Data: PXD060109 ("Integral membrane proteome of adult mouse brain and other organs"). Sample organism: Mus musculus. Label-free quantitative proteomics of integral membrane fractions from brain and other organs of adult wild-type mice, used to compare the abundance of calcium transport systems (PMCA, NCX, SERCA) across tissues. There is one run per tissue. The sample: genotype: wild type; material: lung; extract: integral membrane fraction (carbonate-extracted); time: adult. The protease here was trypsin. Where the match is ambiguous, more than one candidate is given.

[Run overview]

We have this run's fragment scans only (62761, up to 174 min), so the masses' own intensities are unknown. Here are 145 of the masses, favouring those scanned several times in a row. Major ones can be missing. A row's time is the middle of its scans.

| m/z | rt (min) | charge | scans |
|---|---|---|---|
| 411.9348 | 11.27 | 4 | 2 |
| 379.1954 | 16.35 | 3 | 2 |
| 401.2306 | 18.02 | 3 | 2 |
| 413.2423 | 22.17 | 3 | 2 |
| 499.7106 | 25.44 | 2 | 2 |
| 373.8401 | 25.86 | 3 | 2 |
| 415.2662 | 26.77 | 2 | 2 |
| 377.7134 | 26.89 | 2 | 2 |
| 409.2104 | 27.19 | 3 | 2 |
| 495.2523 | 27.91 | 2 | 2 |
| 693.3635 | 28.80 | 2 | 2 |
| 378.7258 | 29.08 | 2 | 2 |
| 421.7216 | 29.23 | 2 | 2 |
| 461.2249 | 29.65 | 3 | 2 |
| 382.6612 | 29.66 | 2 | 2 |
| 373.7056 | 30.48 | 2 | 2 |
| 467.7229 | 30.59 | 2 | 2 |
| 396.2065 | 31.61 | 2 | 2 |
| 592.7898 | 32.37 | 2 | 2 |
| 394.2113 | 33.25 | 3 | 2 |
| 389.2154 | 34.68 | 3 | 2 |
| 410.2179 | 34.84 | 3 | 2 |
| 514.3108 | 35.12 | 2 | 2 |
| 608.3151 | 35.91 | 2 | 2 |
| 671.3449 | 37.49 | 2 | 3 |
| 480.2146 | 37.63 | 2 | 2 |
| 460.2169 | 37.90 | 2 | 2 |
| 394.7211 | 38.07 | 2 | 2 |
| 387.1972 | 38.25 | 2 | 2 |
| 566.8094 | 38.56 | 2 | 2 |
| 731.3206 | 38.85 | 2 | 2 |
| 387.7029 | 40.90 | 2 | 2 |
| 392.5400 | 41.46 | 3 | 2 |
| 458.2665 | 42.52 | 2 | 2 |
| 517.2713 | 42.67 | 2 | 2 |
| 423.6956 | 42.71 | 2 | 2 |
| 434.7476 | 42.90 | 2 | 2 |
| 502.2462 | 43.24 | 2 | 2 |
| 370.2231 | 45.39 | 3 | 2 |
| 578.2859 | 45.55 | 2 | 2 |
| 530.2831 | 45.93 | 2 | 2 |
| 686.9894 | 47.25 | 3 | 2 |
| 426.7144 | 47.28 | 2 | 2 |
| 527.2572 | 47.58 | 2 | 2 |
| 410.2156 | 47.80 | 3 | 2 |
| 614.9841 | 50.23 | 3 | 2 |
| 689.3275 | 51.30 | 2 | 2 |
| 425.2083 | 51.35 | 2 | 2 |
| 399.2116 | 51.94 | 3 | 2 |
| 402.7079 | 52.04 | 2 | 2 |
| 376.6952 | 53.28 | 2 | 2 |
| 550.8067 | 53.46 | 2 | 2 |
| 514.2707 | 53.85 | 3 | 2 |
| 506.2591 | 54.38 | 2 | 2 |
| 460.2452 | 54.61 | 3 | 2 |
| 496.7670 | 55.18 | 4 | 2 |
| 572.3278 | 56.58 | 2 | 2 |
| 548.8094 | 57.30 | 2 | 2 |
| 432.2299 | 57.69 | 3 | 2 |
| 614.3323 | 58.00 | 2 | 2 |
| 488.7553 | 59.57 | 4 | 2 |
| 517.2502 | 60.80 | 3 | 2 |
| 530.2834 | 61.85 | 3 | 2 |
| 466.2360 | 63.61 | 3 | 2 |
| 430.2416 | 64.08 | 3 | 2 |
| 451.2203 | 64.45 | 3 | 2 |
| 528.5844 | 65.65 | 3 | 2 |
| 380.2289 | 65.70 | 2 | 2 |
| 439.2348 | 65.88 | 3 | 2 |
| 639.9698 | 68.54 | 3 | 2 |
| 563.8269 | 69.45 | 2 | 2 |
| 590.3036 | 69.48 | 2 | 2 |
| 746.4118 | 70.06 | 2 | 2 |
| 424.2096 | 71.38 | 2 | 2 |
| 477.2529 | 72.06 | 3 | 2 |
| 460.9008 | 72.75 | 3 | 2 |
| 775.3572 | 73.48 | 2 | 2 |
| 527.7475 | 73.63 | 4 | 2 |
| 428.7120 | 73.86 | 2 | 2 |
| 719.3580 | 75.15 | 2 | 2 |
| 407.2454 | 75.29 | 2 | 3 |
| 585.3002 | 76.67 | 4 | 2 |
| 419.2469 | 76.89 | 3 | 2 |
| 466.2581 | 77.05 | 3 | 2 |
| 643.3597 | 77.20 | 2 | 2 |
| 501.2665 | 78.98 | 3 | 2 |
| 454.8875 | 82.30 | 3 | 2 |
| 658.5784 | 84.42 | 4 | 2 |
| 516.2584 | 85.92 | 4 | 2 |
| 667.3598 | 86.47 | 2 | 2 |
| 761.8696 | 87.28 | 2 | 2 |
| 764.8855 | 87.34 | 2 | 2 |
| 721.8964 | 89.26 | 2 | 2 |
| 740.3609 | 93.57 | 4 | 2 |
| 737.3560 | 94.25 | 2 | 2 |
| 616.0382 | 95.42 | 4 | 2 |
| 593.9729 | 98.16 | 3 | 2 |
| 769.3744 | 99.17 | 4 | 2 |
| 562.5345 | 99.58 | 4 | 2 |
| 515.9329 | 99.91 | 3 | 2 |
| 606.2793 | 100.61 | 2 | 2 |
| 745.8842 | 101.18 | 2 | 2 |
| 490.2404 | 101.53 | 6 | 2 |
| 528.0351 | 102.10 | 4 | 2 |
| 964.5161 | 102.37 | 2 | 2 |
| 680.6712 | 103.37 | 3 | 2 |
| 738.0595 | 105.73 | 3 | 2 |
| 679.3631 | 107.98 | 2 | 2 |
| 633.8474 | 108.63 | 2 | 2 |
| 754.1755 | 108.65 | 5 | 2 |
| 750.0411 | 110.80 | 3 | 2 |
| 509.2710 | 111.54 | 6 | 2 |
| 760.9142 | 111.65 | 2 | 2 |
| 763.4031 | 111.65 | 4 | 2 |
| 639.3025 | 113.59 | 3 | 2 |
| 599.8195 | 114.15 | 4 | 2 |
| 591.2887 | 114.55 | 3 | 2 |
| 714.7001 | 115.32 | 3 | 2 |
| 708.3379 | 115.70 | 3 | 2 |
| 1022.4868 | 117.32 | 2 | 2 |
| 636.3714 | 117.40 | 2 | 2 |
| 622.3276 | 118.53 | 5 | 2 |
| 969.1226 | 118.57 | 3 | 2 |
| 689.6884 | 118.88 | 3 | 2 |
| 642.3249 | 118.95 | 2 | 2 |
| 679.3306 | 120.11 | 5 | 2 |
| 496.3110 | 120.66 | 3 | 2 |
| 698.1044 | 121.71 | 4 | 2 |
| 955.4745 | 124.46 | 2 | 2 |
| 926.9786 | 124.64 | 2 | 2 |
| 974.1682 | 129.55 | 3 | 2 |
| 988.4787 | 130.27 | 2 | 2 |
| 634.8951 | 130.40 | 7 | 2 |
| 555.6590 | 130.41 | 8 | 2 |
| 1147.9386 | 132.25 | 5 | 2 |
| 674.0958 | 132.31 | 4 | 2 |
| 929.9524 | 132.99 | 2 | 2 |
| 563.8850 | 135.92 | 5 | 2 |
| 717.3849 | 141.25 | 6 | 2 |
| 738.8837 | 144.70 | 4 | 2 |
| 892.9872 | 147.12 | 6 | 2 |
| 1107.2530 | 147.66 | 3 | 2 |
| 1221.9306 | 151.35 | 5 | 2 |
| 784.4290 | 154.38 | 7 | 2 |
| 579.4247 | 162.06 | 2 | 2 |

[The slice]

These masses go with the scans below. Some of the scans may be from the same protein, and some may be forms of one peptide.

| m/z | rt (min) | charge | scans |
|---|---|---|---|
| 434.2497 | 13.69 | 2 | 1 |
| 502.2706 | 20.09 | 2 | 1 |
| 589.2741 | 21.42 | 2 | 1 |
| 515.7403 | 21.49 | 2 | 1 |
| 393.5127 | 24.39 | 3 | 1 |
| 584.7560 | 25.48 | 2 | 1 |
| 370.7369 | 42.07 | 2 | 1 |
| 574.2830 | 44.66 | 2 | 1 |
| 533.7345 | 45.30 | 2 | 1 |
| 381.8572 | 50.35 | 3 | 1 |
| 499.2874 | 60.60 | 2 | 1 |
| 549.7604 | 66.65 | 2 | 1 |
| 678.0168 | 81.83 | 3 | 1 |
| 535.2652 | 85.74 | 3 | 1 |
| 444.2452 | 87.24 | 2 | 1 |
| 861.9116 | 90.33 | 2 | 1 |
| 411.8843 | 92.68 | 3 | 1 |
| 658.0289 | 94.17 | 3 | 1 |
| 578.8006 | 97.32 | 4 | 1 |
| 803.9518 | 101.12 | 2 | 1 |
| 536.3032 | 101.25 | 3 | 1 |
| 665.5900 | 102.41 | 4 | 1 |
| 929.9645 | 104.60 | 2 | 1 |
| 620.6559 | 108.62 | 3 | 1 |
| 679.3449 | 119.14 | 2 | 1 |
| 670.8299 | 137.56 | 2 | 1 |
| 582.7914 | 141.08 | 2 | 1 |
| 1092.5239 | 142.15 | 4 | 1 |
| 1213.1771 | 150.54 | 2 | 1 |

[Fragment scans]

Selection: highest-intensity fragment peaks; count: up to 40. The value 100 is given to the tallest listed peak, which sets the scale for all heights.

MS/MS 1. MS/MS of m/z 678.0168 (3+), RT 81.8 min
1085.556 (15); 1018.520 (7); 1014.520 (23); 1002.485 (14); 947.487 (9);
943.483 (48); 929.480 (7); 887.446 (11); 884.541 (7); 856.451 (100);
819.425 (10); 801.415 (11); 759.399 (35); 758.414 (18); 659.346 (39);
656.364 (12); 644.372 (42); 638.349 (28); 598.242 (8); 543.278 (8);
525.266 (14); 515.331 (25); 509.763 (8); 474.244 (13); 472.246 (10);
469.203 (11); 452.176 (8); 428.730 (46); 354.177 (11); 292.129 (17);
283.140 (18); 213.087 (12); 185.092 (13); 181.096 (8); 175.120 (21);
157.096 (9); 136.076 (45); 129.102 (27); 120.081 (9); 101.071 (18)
Putative IDs: {"EGDKIIYQAASPDEGALVR": "confident"}
From: Phospholipid-transporting ATPase IA (Atp8a1, P70704)
Peaks accounted for: 856.451 [y_8], 943.483 [y_9], 428.730 [y_8 2+], 136.076 [immonium Y], 644.372 [y_6], 759.399 [y_7], 638.349 [b_6-H2O], 515.331 [y_5], 1014.520 [y_10], 175.120 [y_1], 101.071 [immonium Q], 292.129 [int YQ], 1085.556 [y_11], 525.266 [b_5-H2O], 474.244 [b_8 2+], 185.092 [int SP], 213.087 [int PD], 656.364 [b_6], 801.415 [b_7-H2O], 819.425 [b_7], 472.246 [y_9 2+], 947.487 [b_8], 157.096 [int SP-CO], 509.763 [b_9 2+], 543.278 [b_5], 1018.520 [b_9]

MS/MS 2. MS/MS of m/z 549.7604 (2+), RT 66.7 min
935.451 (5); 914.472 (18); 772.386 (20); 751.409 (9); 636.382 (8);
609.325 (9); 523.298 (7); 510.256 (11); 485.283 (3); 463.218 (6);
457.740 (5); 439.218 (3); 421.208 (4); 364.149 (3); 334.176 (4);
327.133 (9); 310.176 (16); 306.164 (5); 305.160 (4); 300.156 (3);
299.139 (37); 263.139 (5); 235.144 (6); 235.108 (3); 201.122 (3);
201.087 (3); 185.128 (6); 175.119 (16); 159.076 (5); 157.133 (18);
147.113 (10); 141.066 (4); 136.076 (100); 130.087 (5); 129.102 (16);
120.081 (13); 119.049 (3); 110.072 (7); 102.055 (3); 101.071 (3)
Putative IDs: {"YYYVAEYK": "confident"}
From: NADH dehydrogenase [ubiquinone] 1 alpha subcomplex assembly factor 2 (Ndufaf2, Q59J78)
Peaks accounted for: 136.076 [immonium Y], 299.139 [a_2], 772.386 [y_6], 129.102 [y_1-H2O], 310.176 [y_2], 510.256 [y_4], 147.113 [y_1], 327.133 [b_2], 609.325 [y_5], 463.218 [int YVAE], 235.144 [int YV-CO], 935.451 [y_7], 130.087 [y_1-NH3], 263.139 [int YV], 421.208 [y_3-H2O], 334.176 [int YVA], 300.156 [int VAE], 102.055 [immonium E], 201.087 [int AE], 364.149 [int AEY], 439.218 [y_3]

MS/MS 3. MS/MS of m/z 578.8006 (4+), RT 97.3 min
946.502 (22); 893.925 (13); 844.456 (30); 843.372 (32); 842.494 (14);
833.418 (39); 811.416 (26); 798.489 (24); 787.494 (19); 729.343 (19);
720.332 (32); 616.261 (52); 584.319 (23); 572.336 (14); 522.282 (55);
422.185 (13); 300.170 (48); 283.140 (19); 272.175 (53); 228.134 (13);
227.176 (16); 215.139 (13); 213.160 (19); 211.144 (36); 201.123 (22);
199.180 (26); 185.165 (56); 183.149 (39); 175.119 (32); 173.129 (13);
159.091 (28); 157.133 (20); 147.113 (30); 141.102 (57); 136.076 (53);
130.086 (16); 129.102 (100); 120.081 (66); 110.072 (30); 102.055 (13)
Putative IDs: {"IWILTGDKQETAINIGHSC(cam)R": "fairly confident"}
From: Phospholipid-transporting ATPase IA (Atp8a1, P70704)
Peaks accounted for: 272.175 [a_2], 616.261 [y_5], 300.170 [b_2], 175.119 [y_1], 110.072 [immonium H], 159.091 [immonium W], 729.343 [y_6], 422.185 [y_3], 893.925 [y_16 2+], 102.055 [immonium E]

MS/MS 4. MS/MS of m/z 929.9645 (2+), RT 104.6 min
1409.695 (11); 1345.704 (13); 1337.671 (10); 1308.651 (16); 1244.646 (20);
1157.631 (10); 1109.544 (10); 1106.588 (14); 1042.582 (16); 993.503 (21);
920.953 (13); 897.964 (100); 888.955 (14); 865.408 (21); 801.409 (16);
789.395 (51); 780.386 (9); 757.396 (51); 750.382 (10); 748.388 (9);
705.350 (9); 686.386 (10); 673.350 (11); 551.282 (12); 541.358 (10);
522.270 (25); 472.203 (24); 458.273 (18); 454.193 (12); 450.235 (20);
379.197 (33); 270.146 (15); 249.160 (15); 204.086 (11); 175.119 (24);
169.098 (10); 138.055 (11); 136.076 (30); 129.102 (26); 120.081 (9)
Putative IDs: {"(pyro)-QGLPATSDIKDIDSLM(ox)R": "confident"}
From: Phospholipid-transporting ATPase IA (Atp8a1, P70704)
Peaks accounted for: 897.964 [precursor-CH4SO 2+], 789.395 [y_14 2+], 757.396 [y_14-CH4SO 2+], 379.197 [b_4], 522.270 [y_4], 175.119 [y_1], 472.203 [int PATSD], 993.503 [y_8], 865.408 [y_7], 1244.646 [y_11-CH4SO], 450.235 [b_5], 458.273 [y_4-CH4SO], 1308.651 [y_11], 801.409 [y_7-CH4SO], 1042.582 [y_9-CH4SO], 270.146 [int PAT], 1106.588 [y_9], 920.953 [precursor-H2O 2+], 1345.704 [y_12-CH4SO], 551.282 [b_6], 1409.695 [y_12], 673.350 [y_12-CH4SO 2+], 750.382 [y_6], 1337.671 [b_13], 686.386 [y_6-CH4SO], 169.098 [int PA], 1109.544 [b_11], 705.350 [y_12 2+], 780.386 [y_14-H2O 2+]

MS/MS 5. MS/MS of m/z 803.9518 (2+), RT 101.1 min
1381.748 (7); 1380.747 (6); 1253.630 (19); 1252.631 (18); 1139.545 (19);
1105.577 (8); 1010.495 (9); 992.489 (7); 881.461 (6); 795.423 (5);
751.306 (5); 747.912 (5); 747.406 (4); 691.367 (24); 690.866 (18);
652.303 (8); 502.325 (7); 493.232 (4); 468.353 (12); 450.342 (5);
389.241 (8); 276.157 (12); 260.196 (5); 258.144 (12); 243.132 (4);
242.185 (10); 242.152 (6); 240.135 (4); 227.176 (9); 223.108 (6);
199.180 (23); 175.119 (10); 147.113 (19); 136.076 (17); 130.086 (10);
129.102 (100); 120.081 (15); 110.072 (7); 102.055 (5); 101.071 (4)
Putative IDs: {"LLKLEESYELIEK": "confident"}
From: Phospholipid-transporting ATPase IA (Atp8a1, P70704)
Peaks accounted for: 129.102 [y_1-H2O], 691.367 [y_11 2+ iso1], 199.180 [a_2], 147.113 [y_1], 1253.630 [y_10 iso1], 1139.545 [y_9], 1252.631 [y_10], 690.866 [y_11 2+], 136.076 [immonium Y], 468.353 [b_4], 276.157 [y_2], 258.144 [y_2-H2O], 242.185 [int LK], 130.086 [y_1-NH3], 1010.495 [y_8], 227.176 [b_2], 1105.577 [b_9], 389.241 [y_3], 502.325 [y_4], 992.489 [y_8-H2O], 881.461 [y_7], 102.055 [immonium E], 450.342 [b_4-H2O], 747.912 [y_12 2+ iso1], 747.406 [y_12 2+], 493.232 [int SYEL], 243.132 [int LE]

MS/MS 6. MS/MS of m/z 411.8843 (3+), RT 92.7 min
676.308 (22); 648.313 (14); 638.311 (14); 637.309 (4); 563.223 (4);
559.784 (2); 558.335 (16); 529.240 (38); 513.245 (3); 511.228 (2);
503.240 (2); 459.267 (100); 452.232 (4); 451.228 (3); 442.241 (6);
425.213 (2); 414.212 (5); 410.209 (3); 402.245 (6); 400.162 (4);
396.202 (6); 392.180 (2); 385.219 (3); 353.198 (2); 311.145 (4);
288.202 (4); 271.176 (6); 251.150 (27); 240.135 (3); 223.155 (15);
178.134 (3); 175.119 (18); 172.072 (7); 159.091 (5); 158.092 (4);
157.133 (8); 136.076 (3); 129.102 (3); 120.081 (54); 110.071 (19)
Putative IDs: {"HLYDFVGNIR": "confident"}
From: Phospholipid-transporting ATPase IA (Atp8a1, P70704)
Peaks accounted for: 459.267 [y_4], 120.081 [immonium F], 529.240 [b_4], 251.150 [b_2], 676.308 [b_5], 110.071 [immonium H], 175.119 [y_1], 558.335 [y_5], 223.155 [a_2], 648.313 [a_5], 172.072 [int GN], 396.202 [b_3-H2O], 402.245 [y_3], 271.176 [y_2-NH3], 442.241 [y_4-NH3], 414.212 [b_3], 288.202 [y_2], 158.092 [y_1-NH3], 385.219 [y_3-NH3], 136.076 [immonium Y], 392.180 [int LYD], 511.228 [b_4-H2O]

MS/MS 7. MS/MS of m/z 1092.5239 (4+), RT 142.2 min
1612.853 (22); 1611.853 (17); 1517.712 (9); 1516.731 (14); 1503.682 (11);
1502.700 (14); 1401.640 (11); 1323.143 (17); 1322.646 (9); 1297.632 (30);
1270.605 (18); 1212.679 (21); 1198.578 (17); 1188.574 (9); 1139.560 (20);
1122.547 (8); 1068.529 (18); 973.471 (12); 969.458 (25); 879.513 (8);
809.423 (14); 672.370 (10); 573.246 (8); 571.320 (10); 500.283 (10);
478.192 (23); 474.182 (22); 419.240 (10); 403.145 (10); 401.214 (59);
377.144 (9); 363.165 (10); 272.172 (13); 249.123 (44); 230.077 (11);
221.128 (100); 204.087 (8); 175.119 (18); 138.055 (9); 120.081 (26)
Putative IDs: {"TFNDPSLLDNLQNNHPTAPIIC(cam)EFLTMMAVC(cam)HTAVPER": "fairly confident"}
From: Phospholipid-transporting ATPase IA (Atp8a1, P70704)
Peaks accounted for: 221.128 [a_2], 401.214 [y_3], 249.123 [b_2], 120.081 [immonium F], 969.458 [y_8], 478.192 [b_4], 1139.560 [y_10], 1270.605 [y_11], 1068.529 [y_9], 175.119 [y_1], 1323.143 [y_23 2+ iso1], 1502.700 [y_13], 809.423 [y_7], 1401.640 [y_12], 230.077 [int ND], 672.370 [y_6], 571.320 [y_5], 363.165 [b_3], 500.283 [y_4], 377.144 [int FND], 1322.646 [y_23 2+], 1122.547 [y_10-NH3]

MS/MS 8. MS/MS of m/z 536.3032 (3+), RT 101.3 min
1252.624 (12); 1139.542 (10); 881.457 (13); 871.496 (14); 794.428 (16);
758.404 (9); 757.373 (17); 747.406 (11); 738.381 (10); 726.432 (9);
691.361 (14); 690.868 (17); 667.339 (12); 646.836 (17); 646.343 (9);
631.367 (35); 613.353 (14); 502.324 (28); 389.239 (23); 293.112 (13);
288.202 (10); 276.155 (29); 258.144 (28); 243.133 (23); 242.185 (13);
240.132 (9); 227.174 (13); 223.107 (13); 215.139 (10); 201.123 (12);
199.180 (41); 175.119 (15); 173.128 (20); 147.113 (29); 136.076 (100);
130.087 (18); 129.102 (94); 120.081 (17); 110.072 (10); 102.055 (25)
The same neutral mass as scan 5, in a different charge state and at about the same time. Recurring here: scan 5's y_2, y_3, y_4, y_7, y_9, y_10, y_11 2+ and y_12 2+.
Putative IDs: {"LLKLEESYELIEK": "confident"}
From: Phospholipid-transporting ATPase IA (Atp8a1, P70704)
Peaks accounted for: 136.076 [immonium Y], 129.102 [y_1-H2O], 199.180 [a_2], 631.367 [y_5], 276.155 [y_2], 147.113 [y_1], 258.144 [y_2-H2O], 502.324 [y_4], 102.055 [immonium E], 243.133 [int LE], 389.239 [y_3], 130.087 [y_1-NH3], 690.868 [y_11 2+], 794.428 [y_6], 613.353 [y_5-H2O], 242.185 [int LK], 881.457 [y_7], 293.112 [int YE], 227.174 [b_2], 1252.624 [y_10], 747.406 [y_12 2+], 215.139 [int LE-CO], 1139.542 [y_9], 726.432 [b_6]

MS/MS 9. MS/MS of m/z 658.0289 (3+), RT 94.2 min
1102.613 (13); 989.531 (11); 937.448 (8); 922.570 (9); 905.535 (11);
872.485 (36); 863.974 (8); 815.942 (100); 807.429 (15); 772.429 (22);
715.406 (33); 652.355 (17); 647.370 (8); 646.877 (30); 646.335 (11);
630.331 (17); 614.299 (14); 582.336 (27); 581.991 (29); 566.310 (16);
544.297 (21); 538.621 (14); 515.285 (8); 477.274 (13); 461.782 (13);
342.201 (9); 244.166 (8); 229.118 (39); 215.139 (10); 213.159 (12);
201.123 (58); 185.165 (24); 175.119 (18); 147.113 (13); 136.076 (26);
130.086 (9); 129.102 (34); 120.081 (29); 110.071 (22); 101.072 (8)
Putative IDs: {"DLISNHEQLPILGNRPR": "confident"}
From: H-2 class II histocompatibility antigen gamma chain (Cd74, P04441)
Peaks accounted for: 815.942 [y_14 2+], 201.123 [a_2], 229.118 [b_2], 872.485 [y_15 2+], 715.406 [y_12 2+], 646.877 [y_11 2+], 581.991 [y_15 3+], 110.071 [immonium H], 772.429 [y_13 2+], 544.297 [y_14 3+], 175.119 [y_1], 652.355 [precursor-NH3 3+], 807.429 [y_14-NH3 2+], 461.782 [y_8 2+], 905.535 [y_8-NH3], 342.201 [b_3], 922.570 [y_8], 937.448 [b_8], 863.974 [y_15-NH3 2+], 101.072 [immonium Q]

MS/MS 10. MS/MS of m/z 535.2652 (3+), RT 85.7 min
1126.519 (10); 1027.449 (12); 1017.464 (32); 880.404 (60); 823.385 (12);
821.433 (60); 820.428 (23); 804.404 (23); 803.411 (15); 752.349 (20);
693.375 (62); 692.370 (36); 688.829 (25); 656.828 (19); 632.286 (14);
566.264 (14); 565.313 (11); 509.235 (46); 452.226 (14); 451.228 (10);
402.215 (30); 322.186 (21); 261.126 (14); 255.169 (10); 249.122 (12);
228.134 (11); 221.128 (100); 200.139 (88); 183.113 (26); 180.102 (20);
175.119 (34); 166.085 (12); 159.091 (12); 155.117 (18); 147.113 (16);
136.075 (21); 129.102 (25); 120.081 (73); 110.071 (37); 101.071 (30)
Putative IDs: {"NLLM(ox)VHGAWNYNR": "confident"}
From: Phospholipid-transporting ATPase IA (Atp8a1, P70704)
Peaks accounted for: 200.139 [a_2], 880.404 [y_7], 509.235 [y_8 2+], 110.071 [immonium H], 175.119 [y_1], 1017.464 [y_8], 688.829 [y_11 2+], 136.075 [immonium Y], 752.349 [y_5], 656.828 [y_11-CH4SO 2+], 452.226 [y_3], 566.264 [y_4], 632.286 [y_10 2+], 823.385 [y_6], 159.091 [immonium W], 228.134 [b_2]

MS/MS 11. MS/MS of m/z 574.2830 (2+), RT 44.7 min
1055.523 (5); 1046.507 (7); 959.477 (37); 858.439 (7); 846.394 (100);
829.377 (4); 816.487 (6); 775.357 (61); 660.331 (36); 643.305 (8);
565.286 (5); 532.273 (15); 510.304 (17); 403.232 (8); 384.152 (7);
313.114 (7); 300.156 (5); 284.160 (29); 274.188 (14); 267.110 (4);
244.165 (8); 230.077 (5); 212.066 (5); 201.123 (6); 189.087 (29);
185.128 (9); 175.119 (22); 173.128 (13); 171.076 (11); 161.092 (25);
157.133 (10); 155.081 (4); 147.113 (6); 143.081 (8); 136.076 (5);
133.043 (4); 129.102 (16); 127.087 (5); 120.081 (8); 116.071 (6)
Putative IDs: {"TSLADQEEVR": "confident"}
From: Phospholipid-transporting ATPase IA (Atp8a1, P70704)
Peaks accounted for: 846.394 [y_7], 775.357 [y_6], 959.477 [y_8], 660.331 [y_5], 189.087 [b_2], 284.160 [b_3-H2O], 161.092 [a_2], 175.119 [y_1], 532.273 [y_4], 274.188 [y_2], 173.128 [int SL-CO], 171.076 [b_2-H2O], 157.133 [int LA-CO], 185.128 [int LA], 643.305 [y_5-NH3], 403.232 [y_3], 1046.507 [y_9], 201.123 [int SL], 300.156 [int LAD]

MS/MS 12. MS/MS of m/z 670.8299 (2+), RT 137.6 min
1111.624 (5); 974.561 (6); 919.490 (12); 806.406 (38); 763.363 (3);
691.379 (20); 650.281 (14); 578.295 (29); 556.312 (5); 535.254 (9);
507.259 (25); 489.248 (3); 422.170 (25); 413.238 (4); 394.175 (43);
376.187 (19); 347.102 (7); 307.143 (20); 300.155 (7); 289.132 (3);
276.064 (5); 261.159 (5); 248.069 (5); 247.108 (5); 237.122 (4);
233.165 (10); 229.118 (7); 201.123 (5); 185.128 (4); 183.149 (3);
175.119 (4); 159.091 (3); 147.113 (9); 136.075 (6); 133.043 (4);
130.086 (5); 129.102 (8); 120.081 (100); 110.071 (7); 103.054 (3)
Putative IDs: {"(pyro)-QYFLDLALSC(cam)K": "confident"}
From: Phospholipid-transporting ATPase IA (Atp8a1, P70704)
Peaks accounted for: 120.081 [immonium F], 394.175 [y_3], 806.406 [y_7], 578.295 [y_5], 422.170 [b_3], 507.259 [y_4], 307.143 [y_2], 691.379 [y_6], 376.187 [int FLD], 650.281 [b_5], 919.490 [y_8], 233.165 [int FL-CO], 147.113 [y_1], 535.254 [b_4], 129.102 [y_1-H2O], 300.155 [int DLA], 229.118 [int LD], 136.075 [immonium Y], 247.108 [a_2], 201.123 [int LS], 130.086 [y_1-NH3], 261.159 [int FL], 248.069 [int SC(cam)], 133.043 [immonium C(cam)], 185.128 [int LA], 413.238 [int LDLA], 489.248 [y_4-H2O], 289.132 [y_2-H2O], 763.363 [b_6]

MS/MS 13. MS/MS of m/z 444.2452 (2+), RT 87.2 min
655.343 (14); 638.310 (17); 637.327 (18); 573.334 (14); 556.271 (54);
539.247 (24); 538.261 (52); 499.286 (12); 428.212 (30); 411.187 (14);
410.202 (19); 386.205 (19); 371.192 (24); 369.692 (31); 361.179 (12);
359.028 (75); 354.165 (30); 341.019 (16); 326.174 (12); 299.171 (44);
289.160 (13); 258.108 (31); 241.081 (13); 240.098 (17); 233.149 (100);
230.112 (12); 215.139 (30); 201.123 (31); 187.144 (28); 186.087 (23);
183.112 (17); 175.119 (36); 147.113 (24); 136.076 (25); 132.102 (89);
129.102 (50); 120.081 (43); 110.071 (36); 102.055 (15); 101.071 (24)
Putative IDs: {"QELGQVTL": "confident"}
From: H-2 class II histocompatibility antigen gamma chain (Cd74, P04441)
Peaks accounted for: 233.149 [y_2], 132.102 [y_1], 556.271 [b_5], 538.261 [b_5-H2O], 299.171 [int LGQ], 258.108 [b_2], 201.123 [int VT], 215.139 [y_2-H2O], 354.165 [b_3-NH3], 428.212 [b_4], 101.071 [a_1], 539.247 [b_5-NH3], 371.192 [b_3], 186.087 [int GQ], 410.202 [b_4-H2O], 386.205 [int GQVT], 637.327 [b_6-H2O], 240.098 [b_2-H2O], 183.112 [int VT-H2O], 638.310 [b_6-NH3], 102.055 [immonium E], 411.187 [b_4-NH3], 655.343 [b_6], 241.081 [b_2-NH3], 230.112 [a_2], 499.286 [y_5-H2O]

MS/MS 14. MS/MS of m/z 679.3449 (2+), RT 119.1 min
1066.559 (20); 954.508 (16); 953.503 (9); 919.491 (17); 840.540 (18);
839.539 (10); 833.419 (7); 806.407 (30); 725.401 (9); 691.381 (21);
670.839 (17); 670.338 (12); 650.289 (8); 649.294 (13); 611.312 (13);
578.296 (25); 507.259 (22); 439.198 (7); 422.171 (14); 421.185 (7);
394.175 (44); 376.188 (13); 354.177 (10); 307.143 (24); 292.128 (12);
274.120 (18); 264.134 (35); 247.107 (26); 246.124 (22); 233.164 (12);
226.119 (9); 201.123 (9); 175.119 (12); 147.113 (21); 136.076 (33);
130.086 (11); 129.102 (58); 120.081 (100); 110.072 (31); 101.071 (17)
Compared with scan 12, this peptide measures about 17.03 Da heavier. Recurring here: that scan's y_1, y_2, y_3, y_4, y_5, y_6, y_7 and y_8. Moved by the same mass: that scan's b_3 to 439.198.
Putative IDs: {"QYFLDLALSC(cam)K": "confident"}
From: Phospholipid-transporting ATPase IA (Atp8a1, P70704)
Peaks accounted for: 120.081 [immonium F], 129.102 [y_1-H2O], 394.175 [y_3], 264.134 [a_2], 136.076 [immonium Y], 806.407 [y_7], 578.296 [y_5], 307.143 [y_2], 507.259 [y_4], 147.113 [y_1], 691.381 [y_6], 1066.559 [y_9], 274.120 [b_2-H2O], 670.839 [precursor-H2O 2+ iso1], 101.071 [a_1], 919.491 [y_8], 422.171 [b_3-NH3], 376.188 [int FLD], 649.294 [b_5-H2O], 670.338 [precursor-H2O 2+], 292.128 [b_2], 130.086 [y_1-NH3], 201.123 [int LS], 439.198 [b_3], 421.185 [b_3-H2O], 833.419 [b_7-H2O]

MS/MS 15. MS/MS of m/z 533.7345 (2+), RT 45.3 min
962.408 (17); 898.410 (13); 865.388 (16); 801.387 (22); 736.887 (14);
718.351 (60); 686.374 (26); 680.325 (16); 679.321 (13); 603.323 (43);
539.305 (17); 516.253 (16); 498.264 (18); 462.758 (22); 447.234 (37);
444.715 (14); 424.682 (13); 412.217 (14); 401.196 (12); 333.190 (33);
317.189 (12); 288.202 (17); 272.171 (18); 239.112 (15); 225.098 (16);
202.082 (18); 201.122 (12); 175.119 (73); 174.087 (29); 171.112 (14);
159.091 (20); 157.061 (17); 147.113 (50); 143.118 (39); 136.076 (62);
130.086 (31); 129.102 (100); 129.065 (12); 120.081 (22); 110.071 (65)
Putative IDs: {"NSM(ox)DGVNWK": "confident"}
From: H-2 class II histocompatibility antigen gamma chain (Cd74, P04441)
Peaks accounted for: 129.102 [y_1-H2O], 718.351 [y_6], 147.113 [y_1], 603.323 [y_5], 447.234 [y_3], 333.190 [y_2], 130.086 [y_1-NH3], 174.087 [a_2], 801.387 [y_7-CH4SO], 159.091 [immonium W], 202.082 [b_2], 865.388 [y_7], 424.682 [y_7-NH3 2+]

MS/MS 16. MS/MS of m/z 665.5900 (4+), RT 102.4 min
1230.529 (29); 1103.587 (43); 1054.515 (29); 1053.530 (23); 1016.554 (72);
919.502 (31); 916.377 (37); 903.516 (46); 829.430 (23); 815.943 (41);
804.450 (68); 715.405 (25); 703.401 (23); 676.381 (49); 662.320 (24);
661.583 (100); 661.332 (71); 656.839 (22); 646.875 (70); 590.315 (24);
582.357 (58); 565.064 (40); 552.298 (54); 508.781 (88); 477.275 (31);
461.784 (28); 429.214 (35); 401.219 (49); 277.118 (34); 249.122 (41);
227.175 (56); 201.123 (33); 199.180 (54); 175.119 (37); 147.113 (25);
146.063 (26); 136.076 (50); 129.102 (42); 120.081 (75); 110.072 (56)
Against scan 9, this peptide measures about 687.27 Da heavier. Recurring here: that scan's y_1, y_8 2+, y_11 2+, y_12 2+ and y_14 2+. Moved by the same mass: scan 9's b_2 to 916.377 (b_7 here).
Putative IDs: {"(ac)-MDDQRDLISNHEQLPILGNRPR": "fairly confident"}
From: H-2 class II histocompatibility antigen gamma chain (Cd74, P04441)
Peaks accounted for: 661.583 [precursor-NH3 4+ iso1], 661.332 [precursor-NH3 4+], 646.875 [y_11 2+], 582.357 [y_10 2+], 110.072 [immonium H], 815.943 [y_14 2+], 916.377 [b_7], 175.119 [y_1], 477.275 [y_12 3+], 1230.529 [b_10], 461.784 [y_8 2+], 146.063 [a_1], 715.405 [y_12 2+], 829.430 [y_21 3+]

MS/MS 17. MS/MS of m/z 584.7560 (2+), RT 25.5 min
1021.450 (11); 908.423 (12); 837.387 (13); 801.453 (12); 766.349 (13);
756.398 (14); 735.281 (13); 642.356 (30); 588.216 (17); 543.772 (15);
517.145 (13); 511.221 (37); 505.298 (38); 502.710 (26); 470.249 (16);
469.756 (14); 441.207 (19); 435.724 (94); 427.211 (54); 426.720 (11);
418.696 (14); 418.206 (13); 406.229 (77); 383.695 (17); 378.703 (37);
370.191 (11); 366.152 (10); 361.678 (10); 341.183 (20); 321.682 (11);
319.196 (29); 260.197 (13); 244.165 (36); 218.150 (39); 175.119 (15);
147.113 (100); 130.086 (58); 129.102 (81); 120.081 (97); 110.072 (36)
Putative IDs: {"FC(triox)NNHVSTAK": "fairly confident"}
From: Phospholipid-transporting ATPase IA (Atp8a1, P70704)
Peaks accounted for: 147.113 [y_1], 120.081 [immonium F], 435.724 [y_8 2+], 129.102 [y_1-H2O], 406.229 [y_4], 130.086 [y_1-NH3], 427.211 [y_8-NH3 2+], 218.150 [y_2], 505.298 [y_5], 378.703 [y_7 2+], 511.221 [y_9 2+], 110.072 [immonium H], 642.356 [y_6], 319.196 [y_3], 502.710 [y_9-NH3 2+], 756.398 [y_7], 517.145 [int C(triox)NNH], 370.191 [y_7-NH3 2+], 321.682 [y_6 2+], 426.720 [y_8-H2O 2+], 366.152 [int NNH]

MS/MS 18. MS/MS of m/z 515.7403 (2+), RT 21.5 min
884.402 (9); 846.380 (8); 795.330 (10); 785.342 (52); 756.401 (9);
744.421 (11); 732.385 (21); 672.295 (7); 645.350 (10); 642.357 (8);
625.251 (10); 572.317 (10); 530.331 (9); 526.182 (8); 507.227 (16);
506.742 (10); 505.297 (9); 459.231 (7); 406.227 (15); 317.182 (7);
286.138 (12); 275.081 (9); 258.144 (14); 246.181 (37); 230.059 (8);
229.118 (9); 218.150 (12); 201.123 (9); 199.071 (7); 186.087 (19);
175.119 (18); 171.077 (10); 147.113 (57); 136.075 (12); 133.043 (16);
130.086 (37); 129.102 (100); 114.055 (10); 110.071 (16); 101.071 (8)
Relative to scan 17, this peptide measures about 138.03 Da lighter. Shared peaks include scan 17's y_1, y_2, y_4, y_5, y_6 and y_7.
Putative IDs: {"C(cam)NNHVSTAK": "confident"}
From: Phospholipid-transporting ATPase IA (Atp8a1, P70704)
Peaks accounted for: 129.102 [y_1-H2O], 147.113 [y_1], 130.086 [y_1-NH3], 133.043 [a_1], 507.227 [precursor-NH3 2+], 110.071 [immonium H], 406.227 [y_4], 218.150 [y_2], 625.251 [b_5], 756.401 [y_7], 275.081 [b_2], 201.123 [y_2-NH3], 505.297 [y_5], 642.357 [y_6], 526.182 [b_4]

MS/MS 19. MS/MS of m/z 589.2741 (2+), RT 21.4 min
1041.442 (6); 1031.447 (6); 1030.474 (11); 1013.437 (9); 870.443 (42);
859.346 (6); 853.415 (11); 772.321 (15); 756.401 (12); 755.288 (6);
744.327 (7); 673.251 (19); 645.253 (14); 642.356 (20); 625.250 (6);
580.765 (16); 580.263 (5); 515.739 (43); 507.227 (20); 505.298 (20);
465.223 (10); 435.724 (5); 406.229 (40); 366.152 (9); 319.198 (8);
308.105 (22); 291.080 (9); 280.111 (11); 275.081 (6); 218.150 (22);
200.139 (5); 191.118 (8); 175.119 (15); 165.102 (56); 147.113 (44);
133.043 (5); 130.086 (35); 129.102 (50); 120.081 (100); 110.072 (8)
Relative to scan 17, the neutral mass is about 9.04 Da heavier. Shared peaks include scan 17's y_1, y_2, y_3, y_4, y_5, y_6, y_7 and y_8 2+. Shifted by that mass, divided by the ion's charge: scan 17's y_9 2+ to 515.739.
Putative IDs: {"FC(cam)NNHVSTAK": "confident"}
From: Phospholipid-transporting ATPase IA (Atp8a1, P70704)
Peaks accounted for: 120.081 [immonium F], 129.102 [y_1-H2O], 147.113 [y_1], 515.739 [y_9 2+], 870.443 [y_8], 406.229 [y_4], 130.086 [y_1-NH3], 308.105 [b_2], 218.150 [y_2], 642.356 [y_6], 507.227 [y_9-NH3 2+], 505.298 [y_5], 673.251 [b_5], 580.765 [precursor-NH3 2+], 772.321 [b_6], 645.253 [a_5], 756.401 [y_7], 853.415 [y_8-NH3], 280.111 [a_2], 1030.474 [y_9], 465.223 [int NNHV], 366.152 [int NNH], 110.072 [immonium H], 319.198 [y_3], 744.327 [a_6], 755.288 [b_6-NH3], 859.346 [b_7], 275.081 [int C(cam)N], 435.724 [y_8 2+], 200.139 [y_2-H2O], 133.043 [immonium C(cam)], 580.263 [precursor-H2O 2+]

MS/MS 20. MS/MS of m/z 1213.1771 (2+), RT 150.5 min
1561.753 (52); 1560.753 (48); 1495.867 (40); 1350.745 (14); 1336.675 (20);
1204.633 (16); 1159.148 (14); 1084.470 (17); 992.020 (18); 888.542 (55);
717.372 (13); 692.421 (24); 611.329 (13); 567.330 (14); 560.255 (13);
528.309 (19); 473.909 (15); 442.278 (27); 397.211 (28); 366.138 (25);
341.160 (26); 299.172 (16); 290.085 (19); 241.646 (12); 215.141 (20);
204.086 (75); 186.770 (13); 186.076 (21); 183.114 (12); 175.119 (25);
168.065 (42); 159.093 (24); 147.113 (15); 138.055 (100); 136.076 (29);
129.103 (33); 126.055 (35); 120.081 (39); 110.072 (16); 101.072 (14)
Putative IDs: none found

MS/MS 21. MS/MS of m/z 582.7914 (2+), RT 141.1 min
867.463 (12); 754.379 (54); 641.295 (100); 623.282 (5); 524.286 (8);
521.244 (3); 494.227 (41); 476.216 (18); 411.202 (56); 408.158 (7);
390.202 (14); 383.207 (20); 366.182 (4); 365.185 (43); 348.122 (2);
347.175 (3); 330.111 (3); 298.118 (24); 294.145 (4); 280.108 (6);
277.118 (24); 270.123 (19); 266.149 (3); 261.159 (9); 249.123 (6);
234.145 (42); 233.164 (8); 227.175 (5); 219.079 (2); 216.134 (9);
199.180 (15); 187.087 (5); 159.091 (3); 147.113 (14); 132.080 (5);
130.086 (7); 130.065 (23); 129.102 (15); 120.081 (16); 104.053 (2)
Putative IDs: {"(pyro)-QWLLFEMSK": "confident"}
From: H-2 class II histocompatibility antigen gamma chain (Cd74, P04441)
Peaks accounted for: 641.295 [y_5], 411.202 [b_3], 754.379 [y_6], 365.185 [y_3], 234.145 [y_2], 494.227 [y_4], 298.118 [b_2], 277.118 [int FE], 383.207 [a_3], 270.123 [a_2], 476.216 [y_4-H2O], 120.081 [immonium F], 129.102 [y_1-H2O], 199.180 [int LL-CO], 390.202 [int LFE], 147.113 [y_1], 867.463 [y_7], 261.159 [int LF], 216.134 [y_2-H2O], 233.164 [int LF-CO], 524.286 [b_4], 130.086 [y_1-NH3], 408.158 [int FEM], 280.108 [b_2-H2O], 249.123 [int FE-CO], 227.175 [int LL], 623.282 [y_5-H2O], 159.091 [immonium W], 347.175 [y_3-H2O], 330.111 [int EMS-H2O], 521.244 [int LFEM], 219.079 [int MS], 348.122 [int EMS], 104.053 [immonium M]

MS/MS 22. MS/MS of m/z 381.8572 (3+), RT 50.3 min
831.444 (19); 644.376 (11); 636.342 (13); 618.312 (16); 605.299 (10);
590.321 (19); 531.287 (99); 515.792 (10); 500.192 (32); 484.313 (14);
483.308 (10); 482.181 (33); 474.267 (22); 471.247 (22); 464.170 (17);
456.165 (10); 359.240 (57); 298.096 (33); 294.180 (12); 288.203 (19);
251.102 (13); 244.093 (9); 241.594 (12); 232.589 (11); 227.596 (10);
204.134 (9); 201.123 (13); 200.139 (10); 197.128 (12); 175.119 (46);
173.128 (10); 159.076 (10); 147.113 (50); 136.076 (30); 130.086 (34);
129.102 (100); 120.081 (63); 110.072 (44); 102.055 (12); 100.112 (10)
Putative IDs: {"HC(cam)TTLGDALR": "confident"}
From: Phospholipid-transporting ATPase IA (Atp8a1, P70704)
Peaks accounted for: 531.287 [y_5], 359.240 [y_3], 175.119 [y_1], 110.072 [immonium H], 298.096 [b_2], 482.181 [b_4-H2O], 500.192 [b_4], 474.267 [y_4], 288.203 [y_2], 241.594 [b_4-H2O 2+], 644.376 [y_6], 244.093 [int GDA]

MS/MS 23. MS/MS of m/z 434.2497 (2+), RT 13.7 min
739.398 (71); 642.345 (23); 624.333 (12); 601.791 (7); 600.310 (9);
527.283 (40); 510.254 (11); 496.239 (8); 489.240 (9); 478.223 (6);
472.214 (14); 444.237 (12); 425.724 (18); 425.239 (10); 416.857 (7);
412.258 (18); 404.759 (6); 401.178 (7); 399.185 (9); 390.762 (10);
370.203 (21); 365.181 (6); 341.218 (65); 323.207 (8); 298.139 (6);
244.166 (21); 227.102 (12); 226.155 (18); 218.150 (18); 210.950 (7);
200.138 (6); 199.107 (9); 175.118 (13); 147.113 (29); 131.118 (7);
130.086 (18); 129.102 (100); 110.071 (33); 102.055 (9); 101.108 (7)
Putative IDs: {"KPTEAPPK": "confident"}
From: H-2 class II histocompatibility antigen gamma chain (Cd74, P04441)
Peaks accounted for: 129.102 [y_1-H2O], 739.398 [y_7], 341.218 [y_3], 527.283 [b_5], 147.113 [y_1], 642.345 [y_6], 370.203 [y_7 2+], 244.166 [y_2], 130.086 [y_1-NH3], 226.155 [b_2], 412.258 [y_4], 624.333 [b_6], 510.254 [b_5-NH3], 102.055 [immonium E], 199.107 [int PT], 399.185 [int PTEA], 496.239 [int PTEAP], 323.207 [y_3-H2O], 101.108 [a_1], 298.139 [int EAP]

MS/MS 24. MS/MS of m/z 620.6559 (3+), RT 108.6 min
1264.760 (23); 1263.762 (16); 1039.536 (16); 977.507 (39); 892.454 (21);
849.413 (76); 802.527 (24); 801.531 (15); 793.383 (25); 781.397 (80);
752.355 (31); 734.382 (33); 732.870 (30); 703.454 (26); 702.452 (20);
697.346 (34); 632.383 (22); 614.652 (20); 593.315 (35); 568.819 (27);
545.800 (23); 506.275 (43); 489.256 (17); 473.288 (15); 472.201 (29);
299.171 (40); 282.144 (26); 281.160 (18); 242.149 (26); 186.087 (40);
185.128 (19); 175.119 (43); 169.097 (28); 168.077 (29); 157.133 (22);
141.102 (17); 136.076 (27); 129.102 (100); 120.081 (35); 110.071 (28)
Putative IDs: {"QGLPATSDIKDIDSLMR": "confident"}
From: Phospholipid-transporting ATPase IA (Atp8a1, P70704)
Peaks accounted for: 781.397 [y_14 2+], 849.413 [y_7], 175.119 [y_1], 506.275 [y_4], 186.087 [b_2], 299.171 [b_3], 977.507 [y_8], 697.346 [y_12 2+], 734.382 [y_6], 752.355 [b_8-H2O], 732.870 [y_13 2+], 168.077 [b_2-H2O], 472.201 [int PATSD], 169.097 [int PA], 282.144 [b_3-NH3], 545.800 [y_9 2+], 614.652 [precursor-H2O 3+], 281.160 [b_3-H2O], 141.102 [int PA-CO], 489.256 [y_8 2+]

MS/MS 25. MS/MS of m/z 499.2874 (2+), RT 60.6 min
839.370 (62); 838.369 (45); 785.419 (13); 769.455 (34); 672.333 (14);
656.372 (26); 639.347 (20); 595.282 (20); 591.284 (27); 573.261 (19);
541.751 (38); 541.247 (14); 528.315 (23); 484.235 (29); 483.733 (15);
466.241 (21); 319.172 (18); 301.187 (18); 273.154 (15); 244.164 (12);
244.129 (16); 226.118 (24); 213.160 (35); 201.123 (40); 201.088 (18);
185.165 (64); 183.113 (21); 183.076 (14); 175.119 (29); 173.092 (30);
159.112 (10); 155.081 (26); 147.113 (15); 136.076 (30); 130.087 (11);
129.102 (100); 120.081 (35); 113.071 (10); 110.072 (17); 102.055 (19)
Putative IDs: {"EVLQNLGPK": "confident"}
From: Dihydropyrimidinase-like 3 (Dpysl3, E9PWE8)
Peaks accounted for: 129.102 [y_1-H2O], 201.123 [a_2], 769.455 [y_7], 656.372 [y_6], 528.315 [y_5], 639.347 [y_6-NH3], 102.055 [a_1], 301.187 [y_3], 147.113 [y_1], 244.164 [y_2], 130.087 [y_1-NH3]

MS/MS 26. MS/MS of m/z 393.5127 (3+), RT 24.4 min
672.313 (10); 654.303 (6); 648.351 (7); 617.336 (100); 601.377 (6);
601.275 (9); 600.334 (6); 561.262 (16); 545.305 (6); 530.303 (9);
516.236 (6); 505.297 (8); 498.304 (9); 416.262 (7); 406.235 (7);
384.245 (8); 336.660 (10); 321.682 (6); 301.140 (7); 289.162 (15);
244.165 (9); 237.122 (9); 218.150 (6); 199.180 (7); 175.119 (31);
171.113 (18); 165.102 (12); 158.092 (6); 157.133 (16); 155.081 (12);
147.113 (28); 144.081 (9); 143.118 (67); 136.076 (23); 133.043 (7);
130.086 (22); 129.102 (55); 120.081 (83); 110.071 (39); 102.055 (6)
Putative IDs: {"FC(cam)N(deam)NHVSTAK": "tentative", "FC(cam)NN(deam)HVSTAK": "tentative"}
From: Phospholipid-transporting ATPase IA (Atp8a1, P70704)
Peaks accounted for under the best match: 120.081 [immonium F], 129.102 [y_1-H2O], 110.071 [immonium H], 147.113 [y_1], 130.086 [y_1-NH3], 505.297 [y_5], 133.043 [immonium C(cam)], 321.682 [y_6 2+], 516.236 [y_9 2+], 218.150 [y_2]

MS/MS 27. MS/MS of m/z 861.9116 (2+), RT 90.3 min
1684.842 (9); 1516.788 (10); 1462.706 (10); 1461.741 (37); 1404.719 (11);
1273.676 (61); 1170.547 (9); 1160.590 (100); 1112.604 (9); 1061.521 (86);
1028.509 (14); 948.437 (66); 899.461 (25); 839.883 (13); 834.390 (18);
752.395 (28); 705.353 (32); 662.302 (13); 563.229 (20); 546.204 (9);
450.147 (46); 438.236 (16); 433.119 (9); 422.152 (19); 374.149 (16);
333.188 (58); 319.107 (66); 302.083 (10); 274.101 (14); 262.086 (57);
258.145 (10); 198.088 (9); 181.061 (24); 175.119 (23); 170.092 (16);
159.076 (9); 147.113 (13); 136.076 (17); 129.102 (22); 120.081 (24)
Putative IDs: {"NM(ox)GMIVINEGSLDGTR": "confident"}
From: Phospholipid-transporting ATPase IA (Atp8a1, P70704)
Peaks accounted for: 1160.590 [y_11], 1061.521 [y_10], 948.437 [y_9], 319.107 [b_3], 1273.676 [y_12], 333.188 [y_3], 262.086 [b_2], 450.147 [b_4], 1461.741 [y_14], 705.353 [y_7], 175.119 [y_1], 563.229 [b_5], 422.152 [a_4], 834.390 [y_8], 274.101 [int EGS], 662.302 [b_6], 1404.719 [y_13], 302.083 [b_3-NH3], 258.145 [int GSL], 433.119 [b_4-NH3], 159.076 [int GT], 546.204 [b_5-NH3], 198.088 [b_2-CH4SO]

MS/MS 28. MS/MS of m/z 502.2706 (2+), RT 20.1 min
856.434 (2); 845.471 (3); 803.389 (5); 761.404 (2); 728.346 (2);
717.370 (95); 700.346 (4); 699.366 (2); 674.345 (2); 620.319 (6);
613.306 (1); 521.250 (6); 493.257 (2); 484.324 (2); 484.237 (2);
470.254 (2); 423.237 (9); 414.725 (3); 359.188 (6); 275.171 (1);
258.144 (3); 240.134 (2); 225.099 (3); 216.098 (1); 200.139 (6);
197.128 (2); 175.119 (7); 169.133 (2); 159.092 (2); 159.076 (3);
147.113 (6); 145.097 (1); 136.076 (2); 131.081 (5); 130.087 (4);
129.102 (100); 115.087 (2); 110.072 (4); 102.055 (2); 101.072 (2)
Putative IDs: {"SAKPVSQMR": "confident"}
From: H-2 class II histocompatibility antigen gamma chain (Cd74, P04441)
Peaks accounted for: 717.370 [y_6], 423.237 [y_7 2+], 175.119 [y_1], 200.139 [int AK], 521.250 [y_4], 359.188 [y_6 2+], 620.319 [y_5], 131.081 [a_2], 700.346 [y_6-NH3], 414.725 [y_7-NH3 2+], 159.076 [b_2], 845.471 [y_7], 169.133 [int PV-CO], 101.072 [immonium Q], 699.366 [y_6-H2O], 197.128 [int PV], 216.098 [int SQ]

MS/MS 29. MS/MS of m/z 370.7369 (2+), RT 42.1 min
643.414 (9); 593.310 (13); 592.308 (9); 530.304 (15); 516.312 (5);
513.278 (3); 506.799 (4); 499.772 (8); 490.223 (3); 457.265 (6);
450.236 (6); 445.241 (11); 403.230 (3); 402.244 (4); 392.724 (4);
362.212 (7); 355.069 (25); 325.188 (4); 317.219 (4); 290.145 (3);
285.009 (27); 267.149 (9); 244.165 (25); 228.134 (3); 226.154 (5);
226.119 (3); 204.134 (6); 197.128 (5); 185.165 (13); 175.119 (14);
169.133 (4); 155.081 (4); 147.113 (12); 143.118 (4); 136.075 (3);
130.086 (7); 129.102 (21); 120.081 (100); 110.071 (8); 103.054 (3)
Putative IDs: {"PGAVVLGK": "fairly confident"}
From: Phospholipid-transporting ATPase IA (Atp8a1, P70704)
Peaks accounted for: 129.102 [y_1-H2O], 147.113 [y_1], 643.414 [y_7], 130.086 [y_1-NH3], 204.134 [y_2], 317.219 [y_3], 155.081 [b_2], 325.188 [b_4], 226.119 [b_3]

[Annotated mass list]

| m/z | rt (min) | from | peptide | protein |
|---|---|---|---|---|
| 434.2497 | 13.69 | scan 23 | KPTEAPPK | Cd74 |
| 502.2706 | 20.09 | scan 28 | SAKPVSQMR | Cd74 |
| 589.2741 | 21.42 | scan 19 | FC(cam)NNHVSTAK | Atp8a1 |
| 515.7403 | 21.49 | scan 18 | C(cam)NNHVSTAK | Atp8a1 |
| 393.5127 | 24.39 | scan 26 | FC(cam)N(deam)NHVSTAK (site uncertain) | Atp8a1 |
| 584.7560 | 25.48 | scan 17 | FC(triox)NNHVSTAK | Atp8a1 |
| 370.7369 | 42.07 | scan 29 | PGAVVLGK | Atp8a1 |
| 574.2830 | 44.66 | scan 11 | TSLADQEEVR | Atp8a1 |
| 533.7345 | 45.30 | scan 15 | NSM(ox)DGVNWK | Cd74 |
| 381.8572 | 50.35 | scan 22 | HC(cam)TTLGDALR | Atp8a1 |
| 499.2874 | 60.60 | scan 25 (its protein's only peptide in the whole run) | EVLQNLGPK | Dpysl3 (rests on one peptide) |
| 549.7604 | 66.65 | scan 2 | YYYVAEYK | Ndufaf2 |
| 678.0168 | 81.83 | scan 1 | EGDKIIYQAASPDEGALVR | Atp8a1 |
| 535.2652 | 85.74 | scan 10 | NLLM(ox)VHGAWNYNR | Atp8a1 |
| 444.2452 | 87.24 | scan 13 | QELGQVTL | Cd74 |
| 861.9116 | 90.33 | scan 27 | NM(ox)GMIVINEGSLDGTR | Atp8a1 |
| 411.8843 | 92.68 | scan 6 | HLYDFVGNIR | Atp8a1 |
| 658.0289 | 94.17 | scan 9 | DLISNHEQLPILGNRPR | Cd74 |
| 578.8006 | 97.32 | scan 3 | IWILTGDKQETAINIGHSC(cam)R | Atp8a1 |
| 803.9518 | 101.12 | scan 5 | LLKLEESYELIEK | Atp8a1 |
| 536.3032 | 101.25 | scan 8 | LLKLEESYELIEK | Atp8a1 |
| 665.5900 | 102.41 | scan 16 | (ac)-MDDQRDLISNHEQLPILGNRPR | Cd74 |
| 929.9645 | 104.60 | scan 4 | (pyro)-QGLPATSDIKDIDSLM(ox)R | Atp8a1 |
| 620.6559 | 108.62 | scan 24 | QGLPATSDIKDIDSLMR | Atp8a1 |
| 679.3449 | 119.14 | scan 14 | QYFLDLALSC(cam)K | Atp8a1 |
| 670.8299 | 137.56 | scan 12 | (pyro)-QYFLDLALSC(cam)K | Atp8a1 |
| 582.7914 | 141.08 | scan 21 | (pyro)-QWLLFEMSK | Cd74 |
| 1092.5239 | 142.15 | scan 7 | TFNDPSLLDNLQNNHPTAPIIC(cam)EFLTMMAVC(cam)HTAVPER | Atp8a1 |
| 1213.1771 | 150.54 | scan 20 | unknown | - |

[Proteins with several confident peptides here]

- Scans 1, 3, 4, 5, 6, 7, 8, 10, 11, 12, 14, 17, 18, 19, 22, 24, 26, 27 and 29: 14 peptides of Phospholipid-transporting ATPase IA (Atp8a1, P70704). These scans cover residues 28-37, 49-58, 198-214, 227-236, 457-513, 637-649, 681-700, 705-720, 726-735, 759-769, 842-854 and 1094-1101 of its 1164 residues.
- Scans 9, 13, 15, 16, 21, 23 and 28: 7 peptides of H-2 class II histocompatibility antigen gamma chain (Cd74, P04441). These scans cover residues 1-22, 83-91, 153-161, 169-177, 184-191 and 272-279 of its 279 residues.